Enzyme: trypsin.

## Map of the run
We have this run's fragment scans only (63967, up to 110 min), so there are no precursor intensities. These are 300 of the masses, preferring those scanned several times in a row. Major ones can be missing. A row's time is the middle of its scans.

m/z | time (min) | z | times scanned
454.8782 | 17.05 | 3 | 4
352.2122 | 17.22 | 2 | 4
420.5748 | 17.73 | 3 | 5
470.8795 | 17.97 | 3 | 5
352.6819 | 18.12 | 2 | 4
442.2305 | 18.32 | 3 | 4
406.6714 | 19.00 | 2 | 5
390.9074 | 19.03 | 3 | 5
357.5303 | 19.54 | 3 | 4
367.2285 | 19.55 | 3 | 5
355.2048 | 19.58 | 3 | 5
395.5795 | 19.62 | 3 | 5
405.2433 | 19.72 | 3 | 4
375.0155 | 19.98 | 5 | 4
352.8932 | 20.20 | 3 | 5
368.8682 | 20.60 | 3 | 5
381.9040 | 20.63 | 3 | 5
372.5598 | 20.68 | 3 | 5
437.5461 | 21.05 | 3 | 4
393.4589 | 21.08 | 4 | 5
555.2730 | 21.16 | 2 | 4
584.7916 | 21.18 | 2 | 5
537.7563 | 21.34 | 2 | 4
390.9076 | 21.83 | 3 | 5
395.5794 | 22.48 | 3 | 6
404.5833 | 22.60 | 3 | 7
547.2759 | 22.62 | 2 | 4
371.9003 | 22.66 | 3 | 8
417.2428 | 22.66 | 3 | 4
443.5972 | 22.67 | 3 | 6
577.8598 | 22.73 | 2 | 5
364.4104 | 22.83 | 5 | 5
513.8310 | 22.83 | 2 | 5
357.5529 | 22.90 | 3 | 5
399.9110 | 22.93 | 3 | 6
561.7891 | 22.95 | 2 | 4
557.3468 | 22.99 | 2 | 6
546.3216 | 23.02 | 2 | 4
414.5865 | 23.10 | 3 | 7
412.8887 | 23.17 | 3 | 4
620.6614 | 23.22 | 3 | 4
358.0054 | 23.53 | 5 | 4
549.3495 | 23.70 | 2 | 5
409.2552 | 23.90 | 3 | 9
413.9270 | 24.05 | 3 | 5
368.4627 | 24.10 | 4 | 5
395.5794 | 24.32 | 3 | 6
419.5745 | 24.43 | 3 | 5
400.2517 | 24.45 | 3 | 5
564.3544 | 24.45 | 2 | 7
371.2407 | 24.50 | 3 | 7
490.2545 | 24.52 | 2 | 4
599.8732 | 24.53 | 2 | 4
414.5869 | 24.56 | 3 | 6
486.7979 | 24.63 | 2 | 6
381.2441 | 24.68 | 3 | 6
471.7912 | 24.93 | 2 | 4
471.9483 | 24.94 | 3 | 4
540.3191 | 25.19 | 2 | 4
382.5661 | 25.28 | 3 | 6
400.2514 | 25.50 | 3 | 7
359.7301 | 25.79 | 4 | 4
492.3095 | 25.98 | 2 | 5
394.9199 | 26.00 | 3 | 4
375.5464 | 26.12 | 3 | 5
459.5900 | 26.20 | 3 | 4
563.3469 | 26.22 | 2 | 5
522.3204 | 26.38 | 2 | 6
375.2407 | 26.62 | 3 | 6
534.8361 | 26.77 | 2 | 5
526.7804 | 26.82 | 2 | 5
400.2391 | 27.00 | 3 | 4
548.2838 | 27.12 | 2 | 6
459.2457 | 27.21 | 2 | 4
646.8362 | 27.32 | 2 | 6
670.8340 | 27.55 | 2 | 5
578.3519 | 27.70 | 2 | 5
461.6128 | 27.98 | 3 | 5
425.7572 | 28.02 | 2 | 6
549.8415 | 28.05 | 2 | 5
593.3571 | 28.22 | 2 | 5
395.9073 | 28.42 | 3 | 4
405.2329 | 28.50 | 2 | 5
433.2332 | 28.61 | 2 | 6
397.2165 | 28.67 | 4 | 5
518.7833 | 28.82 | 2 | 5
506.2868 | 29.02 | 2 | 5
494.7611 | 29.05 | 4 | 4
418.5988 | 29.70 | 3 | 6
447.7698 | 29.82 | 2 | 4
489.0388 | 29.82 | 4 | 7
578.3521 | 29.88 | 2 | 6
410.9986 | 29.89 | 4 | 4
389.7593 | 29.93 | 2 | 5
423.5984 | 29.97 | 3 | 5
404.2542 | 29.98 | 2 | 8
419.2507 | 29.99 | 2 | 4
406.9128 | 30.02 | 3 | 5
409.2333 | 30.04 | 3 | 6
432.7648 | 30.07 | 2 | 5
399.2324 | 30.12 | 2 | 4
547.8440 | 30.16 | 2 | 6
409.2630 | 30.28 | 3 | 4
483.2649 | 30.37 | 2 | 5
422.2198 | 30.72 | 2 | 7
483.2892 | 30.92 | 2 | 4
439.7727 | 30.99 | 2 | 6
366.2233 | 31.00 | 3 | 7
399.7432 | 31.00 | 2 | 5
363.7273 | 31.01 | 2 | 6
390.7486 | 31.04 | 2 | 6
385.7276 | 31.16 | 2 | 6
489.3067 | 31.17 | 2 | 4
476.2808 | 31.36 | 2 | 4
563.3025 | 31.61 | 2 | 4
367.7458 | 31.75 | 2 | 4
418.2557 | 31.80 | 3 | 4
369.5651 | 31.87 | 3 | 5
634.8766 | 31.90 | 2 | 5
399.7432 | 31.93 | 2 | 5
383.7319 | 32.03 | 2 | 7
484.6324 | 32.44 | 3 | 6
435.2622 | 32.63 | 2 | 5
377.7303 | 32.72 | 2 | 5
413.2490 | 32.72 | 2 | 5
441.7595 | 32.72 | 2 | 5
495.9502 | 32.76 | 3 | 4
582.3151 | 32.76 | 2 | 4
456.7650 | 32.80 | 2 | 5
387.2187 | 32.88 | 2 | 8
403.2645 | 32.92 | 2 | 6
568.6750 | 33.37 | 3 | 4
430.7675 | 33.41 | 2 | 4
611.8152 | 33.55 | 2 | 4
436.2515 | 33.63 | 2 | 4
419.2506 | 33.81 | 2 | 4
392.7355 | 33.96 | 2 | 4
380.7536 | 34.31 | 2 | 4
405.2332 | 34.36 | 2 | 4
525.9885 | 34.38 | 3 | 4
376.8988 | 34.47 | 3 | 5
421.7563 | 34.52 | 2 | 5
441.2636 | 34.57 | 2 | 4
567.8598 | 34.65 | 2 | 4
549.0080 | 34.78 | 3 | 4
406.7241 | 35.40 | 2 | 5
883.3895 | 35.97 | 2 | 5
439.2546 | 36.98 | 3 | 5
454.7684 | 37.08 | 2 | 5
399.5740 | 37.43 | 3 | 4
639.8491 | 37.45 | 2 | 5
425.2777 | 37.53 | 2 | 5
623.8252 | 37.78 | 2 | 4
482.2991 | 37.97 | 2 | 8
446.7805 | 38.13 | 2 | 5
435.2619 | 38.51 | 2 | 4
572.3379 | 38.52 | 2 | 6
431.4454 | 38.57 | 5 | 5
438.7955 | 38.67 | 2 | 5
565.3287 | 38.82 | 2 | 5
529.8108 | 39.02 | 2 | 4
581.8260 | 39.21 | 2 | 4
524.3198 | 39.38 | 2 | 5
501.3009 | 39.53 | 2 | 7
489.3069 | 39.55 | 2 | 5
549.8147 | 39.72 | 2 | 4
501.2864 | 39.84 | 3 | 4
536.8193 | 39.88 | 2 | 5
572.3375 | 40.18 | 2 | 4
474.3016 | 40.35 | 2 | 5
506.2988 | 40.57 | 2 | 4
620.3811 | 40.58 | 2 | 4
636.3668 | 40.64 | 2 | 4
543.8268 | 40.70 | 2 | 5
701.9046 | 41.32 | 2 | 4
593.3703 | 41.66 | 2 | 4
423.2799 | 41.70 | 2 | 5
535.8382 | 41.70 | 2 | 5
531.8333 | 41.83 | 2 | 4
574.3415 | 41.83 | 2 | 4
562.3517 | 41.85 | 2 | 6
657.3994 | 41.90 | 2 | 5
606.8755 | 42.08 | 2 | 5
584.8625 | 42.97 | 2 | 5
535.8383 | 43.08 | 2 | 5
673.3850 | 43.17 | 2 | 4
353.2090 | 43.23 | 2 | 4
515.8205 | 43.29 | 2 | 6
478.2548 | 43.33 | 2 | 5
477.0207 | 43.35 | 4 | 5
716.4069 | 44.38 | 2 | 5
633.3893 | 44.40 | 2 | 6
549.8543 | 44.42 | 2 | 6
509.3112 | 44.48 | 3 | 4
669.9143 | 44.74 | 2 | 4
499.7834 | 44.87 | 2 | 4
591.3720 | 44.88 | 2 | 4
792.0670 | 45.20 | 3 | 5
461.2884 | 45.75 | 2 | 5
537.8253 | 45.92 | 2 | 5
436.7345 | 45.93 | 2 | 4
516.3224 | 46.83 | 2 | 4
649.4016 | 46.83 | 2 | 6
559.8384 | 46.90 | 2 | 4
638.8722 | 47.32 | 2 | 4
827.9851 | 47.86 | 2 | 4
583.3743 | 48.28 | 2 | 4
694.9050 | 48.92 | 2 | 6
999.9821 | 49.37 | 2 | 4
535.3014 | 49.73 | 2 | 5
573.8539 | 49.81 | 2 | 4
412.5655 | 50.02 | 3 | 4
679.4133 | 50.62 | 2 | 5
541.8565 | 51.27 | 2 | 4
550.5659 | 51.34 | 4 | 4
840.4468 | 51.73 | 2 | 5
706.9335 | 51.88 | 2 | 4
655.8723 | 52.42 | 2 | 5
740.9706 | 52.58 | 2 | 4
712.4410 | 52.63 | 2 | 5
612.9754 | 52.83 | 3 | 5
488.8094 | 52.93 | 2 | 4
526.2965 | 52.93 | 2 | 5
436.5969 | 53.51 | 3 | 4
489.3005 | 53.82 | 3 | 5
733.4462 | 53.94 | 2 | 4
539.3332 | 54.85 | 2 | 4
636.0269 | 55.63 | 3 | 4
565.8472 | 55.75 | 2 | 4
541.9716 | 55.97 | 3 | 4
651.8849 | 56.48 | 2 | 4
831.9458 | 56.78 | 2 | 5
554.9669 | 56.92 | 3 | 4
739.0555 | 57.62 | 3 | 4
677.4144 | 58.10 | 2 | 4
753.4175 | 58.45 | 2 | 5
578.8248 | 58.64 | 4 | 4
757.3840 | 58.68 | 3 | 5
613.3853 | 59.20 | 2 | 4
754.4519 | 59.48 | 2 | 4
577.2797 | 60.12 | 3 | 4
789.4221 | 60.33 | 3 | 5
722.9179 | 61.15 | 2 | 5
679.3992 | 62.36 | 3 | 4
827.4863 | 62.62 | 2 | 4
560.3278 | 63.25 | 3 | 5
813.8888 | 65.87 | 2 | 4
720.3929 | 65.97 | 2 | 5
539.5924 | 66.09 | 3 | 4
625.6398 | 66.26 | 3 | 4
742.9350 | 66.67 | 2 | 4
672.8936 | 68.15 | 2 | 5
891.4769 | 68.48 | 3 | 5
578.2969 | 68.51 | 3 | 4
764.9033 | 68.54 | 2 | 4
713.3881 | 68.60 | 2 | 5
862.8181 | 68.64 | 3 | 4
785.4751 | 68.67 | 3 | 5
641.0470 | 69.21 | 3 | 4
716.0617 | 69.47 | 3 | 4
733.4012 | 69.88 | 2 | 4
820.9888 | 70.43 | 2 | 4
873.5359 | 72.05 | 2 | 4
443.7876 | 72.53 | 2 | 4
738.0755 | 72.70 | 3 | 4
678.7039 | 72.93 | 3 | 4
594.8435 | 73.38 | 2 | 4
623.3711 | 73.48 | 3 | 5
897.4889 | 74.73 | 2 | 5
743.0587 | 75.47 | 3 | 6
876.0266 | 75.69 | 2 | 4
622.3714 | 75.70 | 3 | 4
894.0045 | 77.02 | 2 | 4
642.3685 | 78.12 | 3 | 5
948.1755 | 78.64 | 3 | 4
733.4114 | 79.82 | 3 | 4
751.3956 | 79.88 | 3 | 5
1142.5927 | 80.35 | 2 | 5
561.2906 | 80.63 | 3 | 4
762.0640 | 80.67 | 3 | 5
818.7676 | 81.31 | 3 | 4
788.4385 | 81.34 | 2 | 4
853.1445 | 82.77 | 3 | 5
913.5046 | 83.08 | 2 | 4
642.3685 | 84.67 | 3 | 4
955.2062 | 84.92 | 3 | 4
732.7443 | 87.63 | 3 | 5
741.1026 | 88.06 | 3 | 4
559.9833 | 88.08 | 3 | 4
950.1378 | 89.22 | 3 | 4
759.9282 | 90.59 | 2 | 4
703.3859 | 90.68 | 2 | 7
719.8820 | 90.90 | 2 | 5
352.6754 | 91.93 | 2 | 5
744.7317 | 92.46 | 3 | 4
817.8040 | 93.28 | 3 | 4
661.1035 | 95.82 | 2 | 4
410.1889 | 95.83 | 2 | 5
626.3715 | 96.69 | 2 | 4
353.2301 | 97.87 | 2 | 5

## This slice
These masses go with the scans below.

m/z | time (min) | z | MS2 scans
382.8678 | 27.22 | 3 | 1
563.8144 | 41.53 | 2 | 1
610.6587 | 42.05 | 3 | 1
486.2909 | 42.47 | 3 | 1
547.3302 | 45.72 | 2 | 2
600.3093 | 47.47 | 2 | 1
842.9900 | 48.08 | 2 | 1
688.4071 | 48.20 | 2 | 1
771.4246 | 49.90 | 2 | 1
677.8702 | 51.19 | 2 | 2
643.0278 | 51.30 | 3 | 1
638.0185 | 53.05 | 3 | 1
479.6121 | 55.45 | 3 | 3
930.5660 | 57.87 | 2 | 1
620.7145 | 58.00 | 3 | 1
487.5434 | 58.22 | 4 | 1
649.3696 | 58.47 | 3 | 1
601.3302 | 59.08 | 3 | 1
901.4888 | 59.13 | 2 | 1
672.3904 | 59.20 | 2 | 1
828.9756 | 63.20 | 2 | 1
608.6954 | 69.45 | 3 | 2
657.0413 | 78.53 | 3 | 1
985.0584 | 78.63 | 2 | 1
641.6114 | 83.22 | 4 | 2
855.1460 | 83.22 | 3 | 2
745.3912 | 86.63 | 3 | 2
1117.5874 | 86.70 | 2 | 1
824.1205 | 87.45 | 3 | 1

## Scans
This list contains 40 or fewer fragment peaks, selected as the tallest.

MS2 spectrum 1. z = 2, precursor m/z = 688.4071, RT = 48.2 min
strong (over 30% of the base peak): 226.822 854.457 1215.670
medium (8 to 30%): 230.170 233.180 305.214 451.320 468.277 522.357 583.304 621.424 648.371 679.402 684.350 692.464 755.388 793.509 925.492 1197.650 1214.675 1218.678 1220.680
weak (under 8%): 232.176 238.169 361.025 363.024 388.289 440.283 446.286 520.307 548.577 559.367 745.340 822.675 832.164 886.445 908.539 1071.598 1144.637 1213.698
Peak annotations:
451.320 → y1+
522.357 → y2+
621.424 → y3+
692.464 → y4+
793.509 → y5+
908.539 → y6+
468.277 → b1+
583.304 → b2+
684.350 → b3+
755.388 → b4+
854.457 → b5+
925.492 → b6+
440.283 → a1+
679.402 → precursor-H2O++
305.214 → whole tag
Likeliest peptide: (tmtpro)-YDTAVAK(tmtpro)
ID confidence: 0.99

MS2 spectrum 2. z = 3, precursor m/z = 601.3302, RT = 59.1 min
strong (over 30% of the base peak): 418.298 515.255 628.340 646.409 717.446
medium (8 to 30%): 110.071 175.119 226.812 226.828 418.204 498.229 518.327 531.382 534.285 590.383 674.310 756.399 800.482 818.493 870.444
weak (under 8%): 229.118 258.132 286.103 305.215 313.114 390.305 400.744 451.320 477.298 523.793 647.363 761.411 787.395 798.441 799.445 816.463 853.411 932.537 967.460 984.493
Peak annotations:
175.119 → y1+
418.204 → y3+
515.255 → y4+
258.132 → y4++
628.340 → y5+
756.399 → y6+
870.444 → y7+
984.493 → y8+
418.298 → b1+
531.382 → b2+
646.409 → b3+
717.446 → b4+
818.493 → b5+
932.537 → b6+
498.229 → y4-NH3+
853.411 → y7-NH3+
967.460 → y8-NH3+
800.482 → b5-H2O+
390.305 → a1+
229.118 → internal LD
305.215 → whole tag
Likeliest peptide: (tmtpro)-ILDATNNQLPQDR
ID confidence: 0.90
Other candidates: (tmtpro)-IIDATNNQLPQDR [0.05]
Leucine and isoleucine cannot be told apart here.

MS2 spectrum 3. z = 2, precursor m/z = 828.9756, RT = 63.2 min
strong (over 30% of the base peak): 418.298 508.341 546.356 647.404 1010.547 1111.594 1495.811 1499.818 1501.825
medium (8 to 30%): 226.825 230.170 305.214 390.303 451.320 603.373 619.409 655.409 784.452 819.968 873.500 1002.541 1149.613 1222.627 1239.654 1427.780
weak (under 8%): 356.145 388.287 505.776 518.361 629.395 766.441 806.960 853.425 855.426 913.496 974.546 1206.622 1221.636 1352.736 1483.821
Peak annotations:
451.320 → y1+
508.341 → y2+
655.409 → y3+
784.452 → y4+
913.496 → y5+
1010.547 → y6+
505.776 → y6++
1111.594 → y7+
1239.654 → y8+
418.298 → b1+
546.356 → b2+
647.404 → b3+
873.500 → b5+
1002.541 → b6+
1149.613 → b7+
1206.622 → b8+
766.441 → y4-H2O+
1221.636 → y8-H2O+
1222.627 → y8-NH3+
629.395 → b3-H2O+
390.303 → a1+
518.361 → a2+
619.409 → a3+
974.546 → a6+
819.968 → precursor-H2O++
356.145 → internal PEE
305.214 → whole tag
Likeliest peptide: (tmtpro)-LQTPEEFGK(tmtpro)
ID confidence: 0.99

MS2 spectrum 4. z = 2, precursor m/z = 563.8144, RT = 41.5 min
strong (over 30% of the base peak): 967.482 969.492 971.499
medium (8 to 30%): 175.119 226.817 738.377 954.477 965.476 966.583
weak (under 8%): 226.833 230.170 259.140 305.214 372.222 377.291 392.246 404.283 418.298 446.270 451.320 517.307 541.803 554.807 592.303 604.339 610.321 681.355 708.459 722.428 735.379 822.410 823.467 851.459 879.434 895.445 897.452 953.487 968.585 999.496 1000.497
Peak annotations:
175.119 → y1+
446.270 → y4+
517.307 → y5+
604.339 → y6+
735.379 → y7+
392.246 → b1+
610.321 → b3+
681.355 → b4+
738.377 → b5+
851.459 → b6+
259.140 → y2-NH3+
372.222 → y3-NH3+
592.303 → b3-H2O+
823.467 → a6+
554.807 → precursor-H2O++
305.214 → whole tag
Likeliest peptide: (tmtpro)-SMSAGLTR
ID confidence: 0.99

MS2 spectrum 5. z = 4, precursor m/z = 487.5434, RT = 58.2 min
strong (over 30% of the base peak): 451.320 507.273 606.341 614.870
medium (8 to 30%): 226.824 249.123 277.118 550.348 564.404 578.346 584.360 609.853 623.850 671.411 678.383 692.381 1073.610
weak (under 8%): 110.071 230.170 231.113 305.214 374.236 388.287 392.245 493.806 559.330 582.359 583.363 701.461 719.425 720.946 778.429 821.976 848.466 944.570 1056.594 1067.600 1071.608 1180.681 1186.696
Peak annotations:
451.320 → y1+
564.404 → y2+
701.461 → y3+
493.806 → y5++
550.348 → y6++
614.870 → y7++
671.411 → y8++
720.946 → y9++
392.245 → b1+
507.273 → b2+
606.341 → b3+
719.425 → b4+
848.466 → b5+
559.330 → b7++
623.850 → b8++
692.381 → b9++
578.346 → a3+
110.071 → immonium H
305.214 → whole tag
Likeliest peptide: (tmtpro)-SDVIEIREHLK(tmtpro)
ID confidence: 0.99

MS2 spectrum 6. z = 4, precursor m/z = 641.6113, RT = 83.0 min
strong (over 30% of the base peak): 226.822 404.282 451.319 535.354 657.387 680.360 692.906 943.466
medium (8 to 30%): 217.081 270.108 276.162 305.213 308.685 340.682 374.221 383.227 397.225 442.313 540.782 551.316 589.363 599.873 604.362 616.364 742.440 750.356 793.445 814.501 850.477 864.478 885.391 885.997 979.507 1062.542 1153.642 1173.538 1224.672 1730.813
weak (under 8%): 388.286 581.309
Peak annotations:
451.319 → y1+
442.313 → y2++
535.354 → y3++
599.873 → y4++
657.387 → y5++
692.906 → y6++
742.440 → y7++
850.477 → y9++
885.997 → y10++
404.282 → b1+
551.316 → b2+
680.360 → b3+
793.445 → b4+
864.478 → b5+
979.507 → b6+
616.364 → b3-CH4SO+
1062.542 → b7-H2O+
217.081 → internal DT
305.213 → whole tag
Likeliest peptide: (tmtpro)-VM(ox)EIADTVADEWK(tmtpro)K(tmtpro)
ID confidence: 0.99

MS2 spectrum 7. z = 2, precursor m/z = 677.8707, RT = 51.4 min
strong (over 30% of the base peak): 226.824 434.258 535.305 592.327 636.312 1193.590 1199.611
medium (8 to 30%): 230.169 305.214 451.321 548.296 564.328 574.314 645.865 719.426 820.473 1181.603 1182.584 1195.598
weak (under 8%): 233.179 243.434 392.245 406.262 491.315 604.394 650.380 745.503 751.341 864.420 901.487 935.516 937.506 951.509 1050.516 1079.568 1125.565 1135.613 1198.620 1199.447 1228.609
Peak annotations:
636.312 → y5+
751.341 → y6+
864.420 → y7+
392.245 → b1+
491.315 → b2+
604.394 → b3+
719.426 → b4+
820.473 → b5+
951.509 → b6+
1079.568 → b7+
305.214 → whole tag
Likeliest peptide: (tmtpro)-SVIDTMQTR
ID confidence: 0.99

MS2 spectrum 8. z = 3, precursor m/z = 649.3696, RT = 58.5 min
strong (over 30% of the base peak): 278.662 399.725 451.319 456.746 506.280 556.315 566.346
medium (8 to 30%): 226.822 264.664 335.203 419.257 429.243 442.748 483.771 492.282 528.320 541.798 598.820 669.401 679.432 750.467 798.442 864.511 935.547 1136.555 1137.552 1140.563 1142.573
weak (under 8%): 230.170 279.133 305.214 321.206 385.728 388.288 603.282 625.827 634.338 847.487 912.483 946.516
Peak annotations:
451.319 → y1+
566.346 → y2+
679.432 → y3+
750.467 → y4+
864.511 → y5+
935.547 → y6+
419.257 → b1+
556.315 → b2+
278.662 → b2++
669.401 → b3+
335.203 → b3++
798.442 → b4+
399.725 → b4++
912.483 → b5+
456.746 → b5++
506.280 → b6++
541.798 → b7++
598.820 → b8++
634.338 → b9++
847.487 → y5-NH3+
625.827 → b9-NH3++
528.320 → a2+
305.214 → whole tag
Likeliest peptide: (tmtpro)-NHLENVANALDK(tmtpro)
ID confidence: 0.99

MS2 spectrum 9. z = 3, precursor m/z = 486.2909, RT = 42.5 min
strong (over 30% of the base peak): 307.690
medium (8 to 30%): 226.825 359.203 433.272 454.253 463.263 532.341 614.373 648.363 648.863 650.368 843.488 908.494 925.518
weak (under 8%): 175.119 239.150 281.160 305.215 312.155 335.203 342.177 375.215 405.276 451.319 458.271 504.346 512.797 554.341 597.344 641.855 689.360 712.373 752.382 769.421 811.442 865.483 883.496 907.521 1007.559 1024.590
Peak annotations:
175.119 → y1+
359.203 → y3+
614.373 → y5+
307.690 → y5++
925.518 → y8+
463.263 → y8++
1024.590 → y9+
512.797 → y9++
433.272 → b1+
532.341 → b2+
843.488 → b5+
342.177 → y3-NH3+
597.344 → y5-NH3+
712.373 → y6-NH3+
811.442 → y7-NH3+
908.494 → y8-NH3+
1007.559 → y9-NH3+
405.276 → a1+
504.346 → a2+
312.155 → internal PVD
305.215 → whole tag
Likeliest peptide: (tmtpro)-QVPVDVRPSR
ID confidence: 0.99

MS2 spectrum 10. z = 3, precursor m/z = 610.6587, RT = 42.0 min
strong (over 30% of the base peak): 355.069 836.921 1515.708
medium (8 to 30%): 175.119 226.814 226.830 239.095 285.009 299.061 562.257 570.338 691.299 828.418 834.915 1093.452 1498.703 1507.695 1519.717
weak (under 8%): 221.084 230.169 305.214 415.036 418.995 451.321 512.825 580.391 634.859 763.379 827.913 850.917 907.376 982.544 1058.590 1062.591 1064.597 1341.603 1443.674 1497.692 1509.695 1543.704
Peak annotations:
175.119 → y1+
562.257 → y5+
691.299 → y6+
907.376 → y8+
1093.452 → y9+
512.825 → b3++
570.338 → b4++
634.859 → b5++
305.214 → whole tag
Likeliest peptide: (tmtpro)-K(tmtpro)WTDQ(deam)SGQDR
ID confidence: 0.99

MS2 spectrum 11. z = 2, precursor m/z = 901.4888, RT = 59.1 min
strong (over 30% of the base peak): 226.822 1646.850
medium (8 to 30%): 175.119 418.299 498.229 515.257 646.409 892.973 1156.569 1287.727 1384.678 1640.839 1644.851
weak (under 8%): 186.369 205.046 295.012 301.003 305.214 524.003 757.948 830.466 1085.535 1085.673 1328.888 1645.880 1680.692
Same neutral mass as scan 2, at another charge and at about the same time. Recurring here: that scan's b1+, b3+, y1+ and y4+.
Peak annotations:
175.119 → y1+
515.257 → y4+
1085.535 → y9+
1156.569 → y10+
1384.678 → y12+
418.299 → b1+
646.409 → b3+
1287.727 → b9+
498.229 → y4-NH3+
892.973 → precursor-NH3++
305.214 → whole tag
Likeliest peptide: (tmtpro)-ILDATNNQLPQDR
ID confidence: 0.85
Other candidates: (tmtpro)-IIDATNNQLPQDR [0.05]
Leucine and isoleucine cannot be told apart here.

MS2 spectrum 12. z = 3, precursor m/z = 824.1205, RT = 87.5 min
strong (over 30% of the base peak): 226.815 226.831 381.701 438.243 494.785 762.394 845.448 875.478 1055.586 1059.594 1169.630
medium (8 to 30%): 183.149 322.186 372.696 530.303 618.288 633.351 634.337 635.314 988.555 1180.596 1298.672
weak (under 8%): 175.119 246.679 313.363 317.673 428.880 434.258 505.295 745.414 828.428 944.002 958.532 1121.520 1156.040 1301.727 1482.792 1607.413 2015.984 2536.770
Peak annotations:
175.119 → y1+
635.314 → y5+
845.448 → y7+
958.532 → y8+
1055.586 → y9+
1169.630 → y10+
1298.672 → y11+
1482.792 → y13+
434.258 → b1+
505.295 → b2+
634.337 → b3+
762.394 → b4+
875.478 → b5+
988.555 → b6+
1059.594 → b7+
1301.727 → b9+
618.288 → y5-NH3+
828.428 → y7-NH3+
Likeliest peptide: (tmtpro)-EAQ(deam)QLLALENPLPLPAYER
ID confidence: 0.75
Other candidates: (tmtpro)-EAQQ(deam)LLALENPLPLPAYER [0.25]
Positional isomers that this scan does not fully resolve.

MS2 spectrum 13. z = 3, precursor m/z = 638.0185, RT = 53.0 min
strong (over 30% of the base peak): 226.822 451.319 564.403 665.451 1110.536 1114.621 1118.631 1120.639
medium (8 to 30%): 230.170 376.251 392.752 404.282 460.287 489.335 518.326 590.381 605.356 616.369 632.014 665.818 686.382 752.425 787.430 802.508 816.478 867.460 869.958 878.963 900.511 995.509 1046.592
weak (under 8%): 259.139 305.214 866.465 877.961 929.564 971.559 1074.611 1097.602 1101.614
Peak annotations:
451.319 → y1+
564.403 → y2+
665.451 → y3+
802.508 → y4+
404.282 → b1+
518.326 → b2+
605.356 → b3+
752.425 → b4+
866.465 → b5+
995.509 → b6+
1110.536 → b7+
392.752 → y4-H2O++
900.511 → y5-NH3+
665.818 → b9-H2O++
632.014 → precursor-H2O+++
305.214 → whole tag
Likeliest peptide: (tmtpro)-VNSFNEDHTLK(tmtpro)
ID confidence: 0.99

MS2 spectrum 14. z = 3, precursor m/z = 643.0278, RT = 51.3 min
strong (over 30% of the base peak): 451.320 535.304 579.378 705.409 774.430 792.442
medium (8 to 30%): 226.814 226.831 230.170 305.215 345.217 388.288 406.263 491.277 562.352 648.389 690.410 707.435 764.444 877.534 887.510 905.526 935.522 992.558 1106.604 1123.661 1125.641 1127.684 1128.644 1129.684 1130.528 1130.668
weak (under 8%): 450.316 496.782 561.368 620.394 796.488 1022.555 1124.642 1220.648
Peak annotations:
451.320 → y1+
579.378 → y2+
707.435 → y3+
935.522 → y6+
1022.555 → y7+
406.263 → b1+
535.304 → b2+
648.389 → b3+
705.409 → b4+
792.442 → b5+
905.526 → b6+
992.558 → b7+
1106.604 → b9+
1220.648 → b10+
561.368 → y2-H2O+
562.352 → y2-NH3+
690.410 → y3-NH3+
774.430 → b5-H2O+
887.510 → b6-H2O+
620.394 → a3+
764.444 → a5+
877.534 → a6+
305.215 → whole tag
Likeliest peptide: (tmtpro)-TQ(deam)IGSLSGGNQQK(tmtpro)
ID confidence: 0.99

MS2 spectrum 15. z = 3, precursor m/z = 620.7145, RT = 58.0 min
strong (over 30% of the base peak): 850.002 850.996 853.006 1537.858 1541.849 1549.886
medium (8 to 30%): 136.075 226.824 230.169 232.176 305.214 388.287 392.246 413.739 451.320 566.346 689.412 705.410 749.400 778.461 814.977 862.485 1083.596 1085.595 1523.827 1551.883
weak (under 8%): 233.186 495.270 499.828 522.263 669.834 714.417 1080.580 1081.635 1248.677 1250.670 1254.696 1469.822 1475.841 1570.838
Peak annotations:
451.320 → y1+
566.346 → y2+
499.828 → y3++
392.246 → b1+
749.400 → b4+
862.485 → b5+
705.410 → b7++
305.214 → whole tag
Likeliest peptide: (tmtpro)-SLDEIK(tmtpro)DK(tmtpro)
ID confidence: 0.90

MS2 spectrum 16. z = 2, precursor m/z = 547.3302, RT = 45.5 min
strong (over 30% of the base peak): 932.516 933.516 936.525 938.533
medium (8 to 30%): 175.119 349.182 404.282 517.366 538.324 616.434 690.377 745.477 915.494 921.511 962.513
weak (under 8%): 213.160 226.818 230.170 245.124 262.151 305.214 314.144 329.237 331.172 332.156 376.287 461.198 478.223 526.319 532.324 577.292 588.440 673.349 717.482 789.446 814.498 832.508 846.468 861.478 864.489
Peak annotations:
175.119 → y1+
262.151 → y2+
349.182 → y3+
478.223 → y4+
577.292 → y5+
690.377 → y6+
404.282 → b1+
517.366 → b2+
616.434 → b3+
745.477 → b4+
832.508 → b5+
245.124 → y2-NH3+
331.172 → y3-H2O+
332.156 → y3-NH3+
461.198 → y4-NH3+
673.349 → y6-NH3+
814.498 → b5-H2O+
376.287 → a1+
588.440 → a3+
717.482 → a4+
538.324 → precursor-H2O++
305.214 → whole tag
Likeliest peptide: (tmtpro)-VLVESSR
ID confidence: 0.99

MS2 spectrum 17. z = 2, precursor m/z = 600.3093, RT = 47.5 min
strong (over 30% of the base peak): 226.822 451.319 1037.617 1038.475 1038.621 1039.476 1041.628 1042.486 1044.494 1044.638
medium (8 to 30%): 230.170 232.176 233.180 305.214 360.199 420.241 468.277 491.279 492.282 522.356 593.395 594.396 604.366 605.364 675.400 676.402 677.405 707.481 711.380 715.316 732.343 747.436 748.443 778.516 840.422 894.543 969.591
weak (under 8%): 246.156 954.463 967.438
Peak annotations:
246.156 → y2+
360.199 → y3+
732.343 → y6+
468.277 → b1+
711.380 → b3+
840.422 → b4+
954.463 → b5+
715.316 → y6-NH3+
305.214 → whole tag
Likeliest peptide: (tmtpro)-YWGENAR
ID confidence: 0.90

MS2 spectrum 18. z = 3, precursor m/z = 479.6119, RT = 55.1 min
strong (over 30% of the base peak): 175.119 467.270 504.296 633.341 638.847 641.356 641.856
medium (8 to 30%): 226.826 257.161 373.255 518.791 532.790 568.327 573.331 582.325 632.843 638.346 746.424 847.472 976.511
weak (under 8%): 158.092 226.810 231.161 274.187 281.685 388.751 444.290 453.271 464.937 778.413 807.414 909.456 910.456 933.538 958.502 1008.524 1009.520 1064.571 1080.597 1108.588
Peak annotations:
175.119 → y1+
274.187 → y2+
373.255 → y3+
504.296 → y4+
633.341 → y5+
746.424 → y6+
847.472 → y7+
976.511 → y8+
231.161 → b1++
933.538 → b5+
467.270 → b5++
1064.571 → b6+
532.790 → b6++
582.325 → b7++
158.092 → y1-NH3+
257.161 → y2-NH3+
958.502 → y8-H2O+
573.331 → b2-NH3+
Likeliest peptide: (tmtpro)-RETLEMVVR
ID confidence: 0.99

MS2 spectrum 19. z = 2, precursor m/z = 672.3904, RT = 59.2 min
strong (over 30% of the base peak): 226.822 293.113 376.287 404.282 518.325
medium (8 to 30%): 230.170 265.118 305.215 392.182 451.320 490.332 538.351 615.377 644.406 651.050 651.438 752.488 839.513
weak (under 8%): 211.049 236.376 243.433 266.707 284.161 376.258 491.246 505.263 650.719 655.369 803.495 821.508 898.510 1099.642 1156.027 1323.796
Peak annotations:
451.320 → y1+
538.351 → y2+
651.438 → y3+
752.488 → y4+
839.513 → y5+
293.113 → b2+
392.182 → b3+
505.263 → b4+
821.508 → y5-H2O+
265.118 → a2+
305.215 → whole tag
Likeliest peptide: YEVISTLSK(tmtpro)
ID confidence: 0.99

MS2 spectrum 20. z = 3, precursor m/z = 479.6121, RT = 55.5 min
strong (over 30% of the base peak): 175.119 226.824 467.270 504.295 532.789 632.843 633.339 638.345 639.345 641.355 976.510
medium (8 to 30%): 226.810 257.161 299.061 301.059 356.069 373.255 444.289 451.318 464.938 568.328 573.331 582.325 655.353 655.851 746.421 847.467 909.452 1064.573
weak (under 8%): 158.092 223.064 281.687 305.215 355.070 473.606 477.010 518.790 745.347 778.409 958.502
Same precursor as scan 18 and at about the same time. Recurring here: that scan's b7++, y1+, y3+, y4+, y5+, y6+, y7+ and y8+.
Peak annotations:
175.119 → y1+
373.255 → y3+
504.295 → y4+
633.339 → y5+
746.421 → y6+
847.467 → y7+
976.510 → y8+
467.270 → b5++
1064.573 → b6+
532.789 → b6++
582.325 → b7++
158.092 → y1-NH3+
257.161 → y2-NH3+
958.502 → y8-H2O+
573.331 → b2-NH3+
473.606 → precursor-H2O+++
305.215 → whole tag
Likeliest peptide: (tmtpro)-RETLEMVVR
ID confidence: 0.99

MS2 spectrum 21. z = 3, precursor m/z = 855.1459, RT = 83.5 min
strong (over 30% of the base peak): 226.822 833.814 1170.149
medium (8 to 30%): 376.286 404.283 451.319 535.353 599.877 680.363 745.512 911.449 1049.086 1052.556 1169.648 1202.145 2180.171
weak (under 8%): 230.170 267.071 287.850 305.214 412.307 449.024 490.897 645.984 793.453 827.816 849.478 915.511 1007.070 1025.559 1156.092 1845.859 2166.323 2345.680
The same neutral mass as scan 6, in a different charge state. Shared peaks include scan 6's b1+, b3+, b4+, y1+, y3++ and y4++.
Peak annotations:
451.319 → y1+
535.353 → y3++
599.877 → y4++
1007.070 → y12++
404.283 → b1+
680.363 → b3+
793.453 → b4+
915.511 → b6-CH4SO+
376.286 → a1+
833.814 → precursor-CH4SO+++
849.478 → precursor-NH3+++
305.214 → whole tag
Likeliest peptide: (tmtpro)-VM(ox)EIADTVADEWK(tmtpro)K(tmtpro)
ID confidence: 0.99

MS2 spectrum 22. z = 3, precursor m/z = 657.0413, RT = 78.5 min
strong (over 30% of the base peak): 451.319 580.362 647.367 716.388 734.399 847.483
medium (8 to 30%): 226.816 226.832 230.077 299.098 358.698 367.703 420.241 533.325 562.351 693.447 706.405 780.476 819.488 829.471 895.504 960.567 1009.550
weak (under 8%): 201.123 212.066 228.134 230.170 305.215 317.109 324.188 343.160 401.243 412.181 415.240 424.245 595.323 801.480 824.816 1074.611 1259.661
Peak annotations:
451.319 → y1+
580.362 → y2+
693.447 → y3+
780.476 → y4+
895.504 → y5+
1009.550 → y6+
420.241 → b1+
533.325 → b2+
647.367 → b3+
734.399 → b4+
847.483 → b5+
960.567 → b6+
1074.611 → b7+
562.351 → y2-H2O+
716.388 → b4-H2O+
829.471 → b5-H2O+
706.405 → a4+
819.488 → a5+
201.123 → internal SL
228.134 → internal IN
230.077 → internal ND
299.098 → internal NDS-H2O
317.109 → internal NDS
343.160 → internal IND
305.215 → whole tag
Likeliest peptide: (tmtpro)-DINSLINDSIEK(tmtpro)
ID confidence: 0.99

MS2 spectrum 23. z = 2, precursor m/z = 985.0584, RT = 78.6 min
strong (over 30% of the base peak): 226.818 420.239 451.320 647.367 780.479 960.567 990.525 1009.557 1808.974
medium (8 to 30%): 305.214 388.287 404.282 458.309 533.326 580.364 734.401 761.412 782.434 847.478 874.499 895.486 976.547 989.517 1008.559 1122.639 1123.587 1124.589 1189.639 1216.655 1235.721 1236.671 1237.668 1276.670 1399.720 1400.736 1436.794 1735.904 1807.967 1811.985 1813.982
Same neutral mass as scan 22, at another charge and at about the same time. The peaks in common include that scan's b3+, b4+, b5+, b6+, y1+, y2+, y4+ and y6+.
Peak annotations:
451.320 → y1+
580.364 → y2+
780.479 → y4+
1009.557 → y6+
1122.639 → y7+
1235.721 → y8+
1436.794 → y10+
420.239 → b1+
533.326 → b2+
647.367 → b3+
734.401 → b4+
847.478 → b5+
960.567 → b6+
1189.639 → b8+
1276.670 → b9+
976.547 → precursor-NH3++
305.214 → whole tag
Likeliest peptide: (tmtpro)-DINSLINDSIEK(tmtpro)
ID confidence: 0.99
Looks chimeric with: (tmtpro)-VNENLDINPTHYLDINHADIVAR, 3+, precursor 984.18. Ions: y4+ 458.309, b4+ 761.412, b5+ 874.499, b6+ 989.517, y9+ 1008.559, y10+ 1123.587, b8+ 1216.655, y11+ 1236.671

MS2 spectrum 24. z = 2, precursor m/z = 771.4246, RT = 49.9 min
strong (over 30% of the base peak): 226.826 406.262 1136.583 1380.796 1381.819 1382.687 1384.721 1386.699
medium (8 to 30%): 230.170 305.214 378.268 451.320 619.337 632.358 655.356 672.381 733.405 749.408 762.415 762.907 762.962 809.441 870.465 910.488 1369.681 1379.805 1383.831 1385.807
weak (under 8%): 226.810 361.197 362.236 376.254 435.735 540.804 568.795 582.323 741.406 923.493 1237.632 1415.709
Peak annotations:
361.197 → y2+
672.381 → y5+
809.441 → y6+
910.488 → y7+
1136.583 → y9+
568.795 → y9++
406.262 → b1+
632.358 → b3+
733.405 → b4+
870.465 → b5+
435.735 → b5++
540.804 → b7++
655.356 → y5-NH3+
582.323 → b8-H2O++
378.268 → a1+
762.415 → precursor-H2O++
762.907 → precursor-NH3++
305.214 → whole tag
Likeliest peptide: (tmtpro)-TPETHPLTWR
ID confidence: 0.99

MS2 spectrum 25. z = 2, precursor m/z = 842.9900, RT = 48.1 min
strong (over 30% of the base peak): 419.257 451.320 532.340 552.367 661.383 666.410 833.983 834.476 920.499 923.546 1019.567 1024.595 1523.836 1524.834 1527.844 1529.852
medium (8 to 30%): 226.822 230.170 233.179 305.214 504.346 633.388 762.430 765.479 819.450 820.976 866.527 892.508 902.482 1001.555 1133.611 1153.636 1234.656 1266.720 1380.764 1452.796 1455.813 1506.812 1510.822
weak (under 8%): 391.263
Peak annotations:
451.320 → y1+
552.367 → y2+
666.410 → y3+
765.479 → y4+
866.527 → y5+
923.546 → y6+
1024.595 → y7+
1153.636 → y8+
1266.720 → y9+
419.257 → b1+
532.340 → b2+
661.383 → b3+
762.430 → b4+
819.450 → b5+
920.499 → b6+
1019.567 → b7+
1133.611 → b8+
1234.656 → b9+
902.482 → b6-H2O+
1001.555 → b7-H2O+
391.263 → a1+
504.346 → a2+
633.388 → a3+
892.508 → a6+
833.983 → precursor-H2O++
834.476 → precursor-NH3++
305.214 → whole tag
Likeliest peptide: (tmtpro)-NLETGTVNTK(tmtpro)
ID confidence: 0.99

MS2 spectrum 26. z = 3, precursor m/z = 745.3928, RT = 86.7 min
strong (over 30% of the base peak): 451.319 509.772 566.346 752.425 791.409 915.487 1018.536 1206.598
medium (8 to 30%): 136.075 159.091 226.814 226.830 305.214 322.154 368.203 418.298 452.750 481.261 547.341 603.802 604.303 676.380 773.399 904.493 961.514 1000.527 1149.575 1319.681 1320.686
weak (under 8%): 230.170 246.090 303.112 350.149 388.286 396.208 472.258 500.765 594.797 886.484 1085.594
Peak annotations:
451.319 → y1+
566.346 → y2+
752.425 → y3+
915.487 → y4+
1085.594 → y6+
418.298 → b1+
547.341 → b2+
676.380 → b3+
791.409 → b4+
904.493 → b5+
961.514 → b6+
1018.536 → b7+
1149.575 → b8+
1206.598 → b9+
1319.681 → b10+
368.203 → y3-NH3++
773.399 → b4-H2O+
886.484 → b5-H2O+
1000.527 → b7-H2O+
246.090 → internal GGM
303.112 → internal GGMG
322.154 → internal YW-CO
350.149 → internal YW
136.075 → immonium Y
159.091 → immonium W
305.214 → whole tag
1320.686 → b10+ 13C
Likeliest peptide: (tmtpro)-IEEDLGGMGLYWDK(tmtpro)
ID confidence: 0.99

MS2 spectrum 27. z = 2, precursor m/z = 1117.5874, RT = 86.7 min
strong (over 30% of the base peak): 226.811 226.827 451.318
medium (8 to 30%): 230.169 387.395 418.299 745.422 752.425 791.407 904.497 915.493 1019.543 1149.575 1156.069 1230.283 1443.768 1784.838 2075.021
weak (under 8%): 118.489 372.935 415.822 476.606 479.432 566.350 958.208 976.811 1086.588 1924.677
The same neutral mass as scan 26, in a different charge state and at about the same time. Shared peaks include that scan's b1+, b4+, b5+, b8+, y1+, y2+, y3+ and y4+.
Peak annotations:
451.318 → y1+
566.350 → y2+
752.425 → y3+
915.493 → y4+
1443.768 → y10+
418.299 → b1+
791.407 → b4+
904.497 → b5+
1149.575 → b8+
Likeliest peptide: (tmtpro)-IEEDLGGMGLYWDK(tmtpro)
ID confidence: 0.99

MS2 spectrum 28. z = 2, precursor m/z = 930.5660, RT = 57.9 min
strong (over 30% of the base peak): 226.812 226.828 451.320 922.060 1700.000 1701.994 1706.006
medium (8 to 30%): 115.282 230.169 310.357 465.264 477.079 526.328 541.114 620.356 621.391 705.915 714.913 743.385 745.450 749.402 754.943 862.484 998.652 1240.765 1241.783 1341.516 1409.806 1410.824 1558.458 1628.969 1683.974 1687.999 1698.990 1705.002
Same neutral mass as scan 15, at another charge and at about the same time. The peaks in common include scan 15's b4+, b5+ and y1+.
Peak annotations:
451.320 → y1+
998.652 → y3+
1240.765 → y5+
620.356 → b3+
749.402 → b4+
862.484 → b5+
1409.806 → b7+
922.060 → precursor-NH3++
Likeliest peptide: (tmtpro)-SLDEIK(tmtpro)DK(tmtpro)
ID confidence: 0.90

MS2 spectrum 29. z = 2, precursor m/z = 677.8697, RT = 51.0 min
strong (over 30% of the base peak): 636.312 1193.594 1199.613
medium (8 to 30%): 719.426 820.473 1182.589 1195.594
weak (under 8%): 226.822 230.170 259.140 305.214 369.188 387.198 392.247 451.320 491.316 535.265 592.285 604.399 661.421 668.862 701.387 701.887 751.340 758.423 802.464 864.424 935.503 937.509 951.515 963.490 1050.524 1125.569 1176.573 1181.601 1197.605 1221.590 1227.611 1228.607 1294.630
The same precursor as scan 7 and at about the same time. Recurring here: that scan's b2+, b3+, b4+, b5+, b6+, y5+, y6+ and y7+.
Peak annotations:
535.265 → y4+
636.312 → y5+
751.340 → y6+
864.424 → y7+
963.490 → y8+
392.247 → b1+
491.316 → b2+
604.399 → b3+
719.426 → b4+
820.473 → b5+
951.515 → b6+
259.140 → y2-NH3+
387.198 → y3-NH3+
802.464 → b5-H2O+
668.862 → precursor-H2O++
305.214 → whole tag
Likeliest peptide: (tmtpro)-SVIDTMQTR
ID confidence: 0.99

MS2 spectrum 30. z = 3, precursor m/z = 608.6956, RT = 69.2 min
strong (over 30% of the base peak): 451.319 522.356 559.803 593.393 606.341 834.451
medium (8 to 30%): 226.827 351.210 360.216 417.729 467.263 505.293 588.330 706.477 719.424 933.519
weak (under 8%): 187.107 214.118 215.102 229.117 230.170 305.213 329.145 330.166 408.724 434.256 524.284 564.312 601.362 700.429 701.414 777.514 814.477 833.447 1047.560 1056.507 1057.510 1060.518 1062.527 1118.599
Peak annotations:
451.319 → y1+
522.356 → y2+
593.393 → y3+
706.477 → y4+
777.514 → y5+
434.256 → b1+
505.293 → b2+
606.341 → b3+
719.424 → b4+
834.451 → b5+
933.519 → b6+
1047.560 → b7+
1118.599 → b8+
601.362 → y9-NH3++
588.330 → b3-H2O+
701.414 → b4-H2O+
187.107 → internal DV-CO
214.118 → internal VN
215.102 → internal DV
229.117 → internal ID
329.145 → internal DVN
330.166 → internal TID
305.213 → whole tag
Likeliest peptide: (tmtpro)-EATIDVNALAAK(tmtpro)
ID confidence: 0.99

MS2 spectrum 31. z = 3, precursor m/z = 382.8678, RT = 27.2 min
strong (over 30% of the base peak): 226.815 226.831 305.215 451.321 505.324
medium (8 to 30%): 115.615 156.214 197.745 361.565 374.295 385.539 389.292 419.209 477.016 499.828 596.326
Peak annotations: -
Likeliest peptide: none found

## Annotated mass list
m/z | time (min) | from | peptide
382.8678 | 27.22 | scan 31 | unlabelled
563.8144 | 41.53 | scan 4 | (tmtpro)-SMSAGLTR
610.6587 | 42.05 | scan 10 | (tmtpro)-K(tmtpro)WTDQ(deam)SGQDR
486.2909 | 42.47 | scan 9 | (tmtpro)-QVPVDVRPSR
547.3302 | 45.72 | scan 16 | (tmtpro)-VLVESSR
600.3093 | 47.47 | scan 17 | (tmtpro)-YWGENAR
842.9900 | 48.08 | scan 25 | (tmtpro)-NLETGTVNTK(tmtpro)
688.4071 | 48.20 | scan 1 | (tmtpro)-YDTAVAK(tmtpro)
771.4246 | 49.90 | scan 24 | (tmtpro)-TPETHPLTWR
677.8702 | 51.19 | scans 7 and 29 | (tmtpro)-SVIDTMQTR
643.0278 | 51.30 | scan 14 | (tmtpro)-TQ(deam)IGSLSGGNQQK(tmtpro)
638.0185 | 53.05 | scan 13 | (tmtpro)-VNSFNEDHTLK(tmtpro)
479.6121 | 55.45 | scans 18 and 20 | (tmtpro)-RETLEMVVR
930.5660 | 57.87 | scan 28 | (tmtpro)-SLDEIK(tmtpro)DK(tmtpro)
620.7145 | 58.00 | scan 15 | (tmtpro)-SLDEIK(tmtpro)DK(tmtpro)
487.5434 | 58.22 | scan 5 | (tmtpro)-SDVIEIREHLK(tmtpro)
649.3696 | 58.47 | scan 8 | (tmtpro)-NHLENVANALDK(tmtpro)
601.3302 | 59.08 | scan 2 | (tmtpro)-ILDATNNQLPQDR
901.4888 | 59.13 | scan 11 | (tmtpro)-ILDATNNQLPQDR
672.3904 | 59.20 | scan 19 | YEVISTLSK(tmtpro)
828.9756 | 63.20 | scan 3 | (tmtpro)-LQTPEEFGK(tmtpro)
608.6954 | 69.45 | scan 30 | (tmtpro)-EATIDVNALAAK(tmtpro)
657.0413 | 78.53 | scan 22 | (tmtpro)-DINSLINDSIEK(tmtpro)
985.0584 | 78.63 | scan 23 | (tmtpro)-DINSLINDSIEK(tmtpro)
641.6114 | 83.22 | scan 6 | (tmtpro)-VM(ox)EIADTVADEWK(tmtpro)K(tmtpro)
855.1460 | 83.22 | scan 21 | (tmtpro)-VM(ox)EIADTVADEWK(tmtpro)K(tmtpro)
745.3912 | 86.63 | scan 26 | (tmtpro)-IEEDLGGMGLYWDK(tmtpro)
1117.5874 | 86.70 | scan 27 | (tmtpro)-IEEDLGGMGLYWDK(tmtpro)
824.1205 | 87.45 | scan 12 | (tmtpro)-EAQ(deam)QLLALENPLPLPAYER (site uncertain)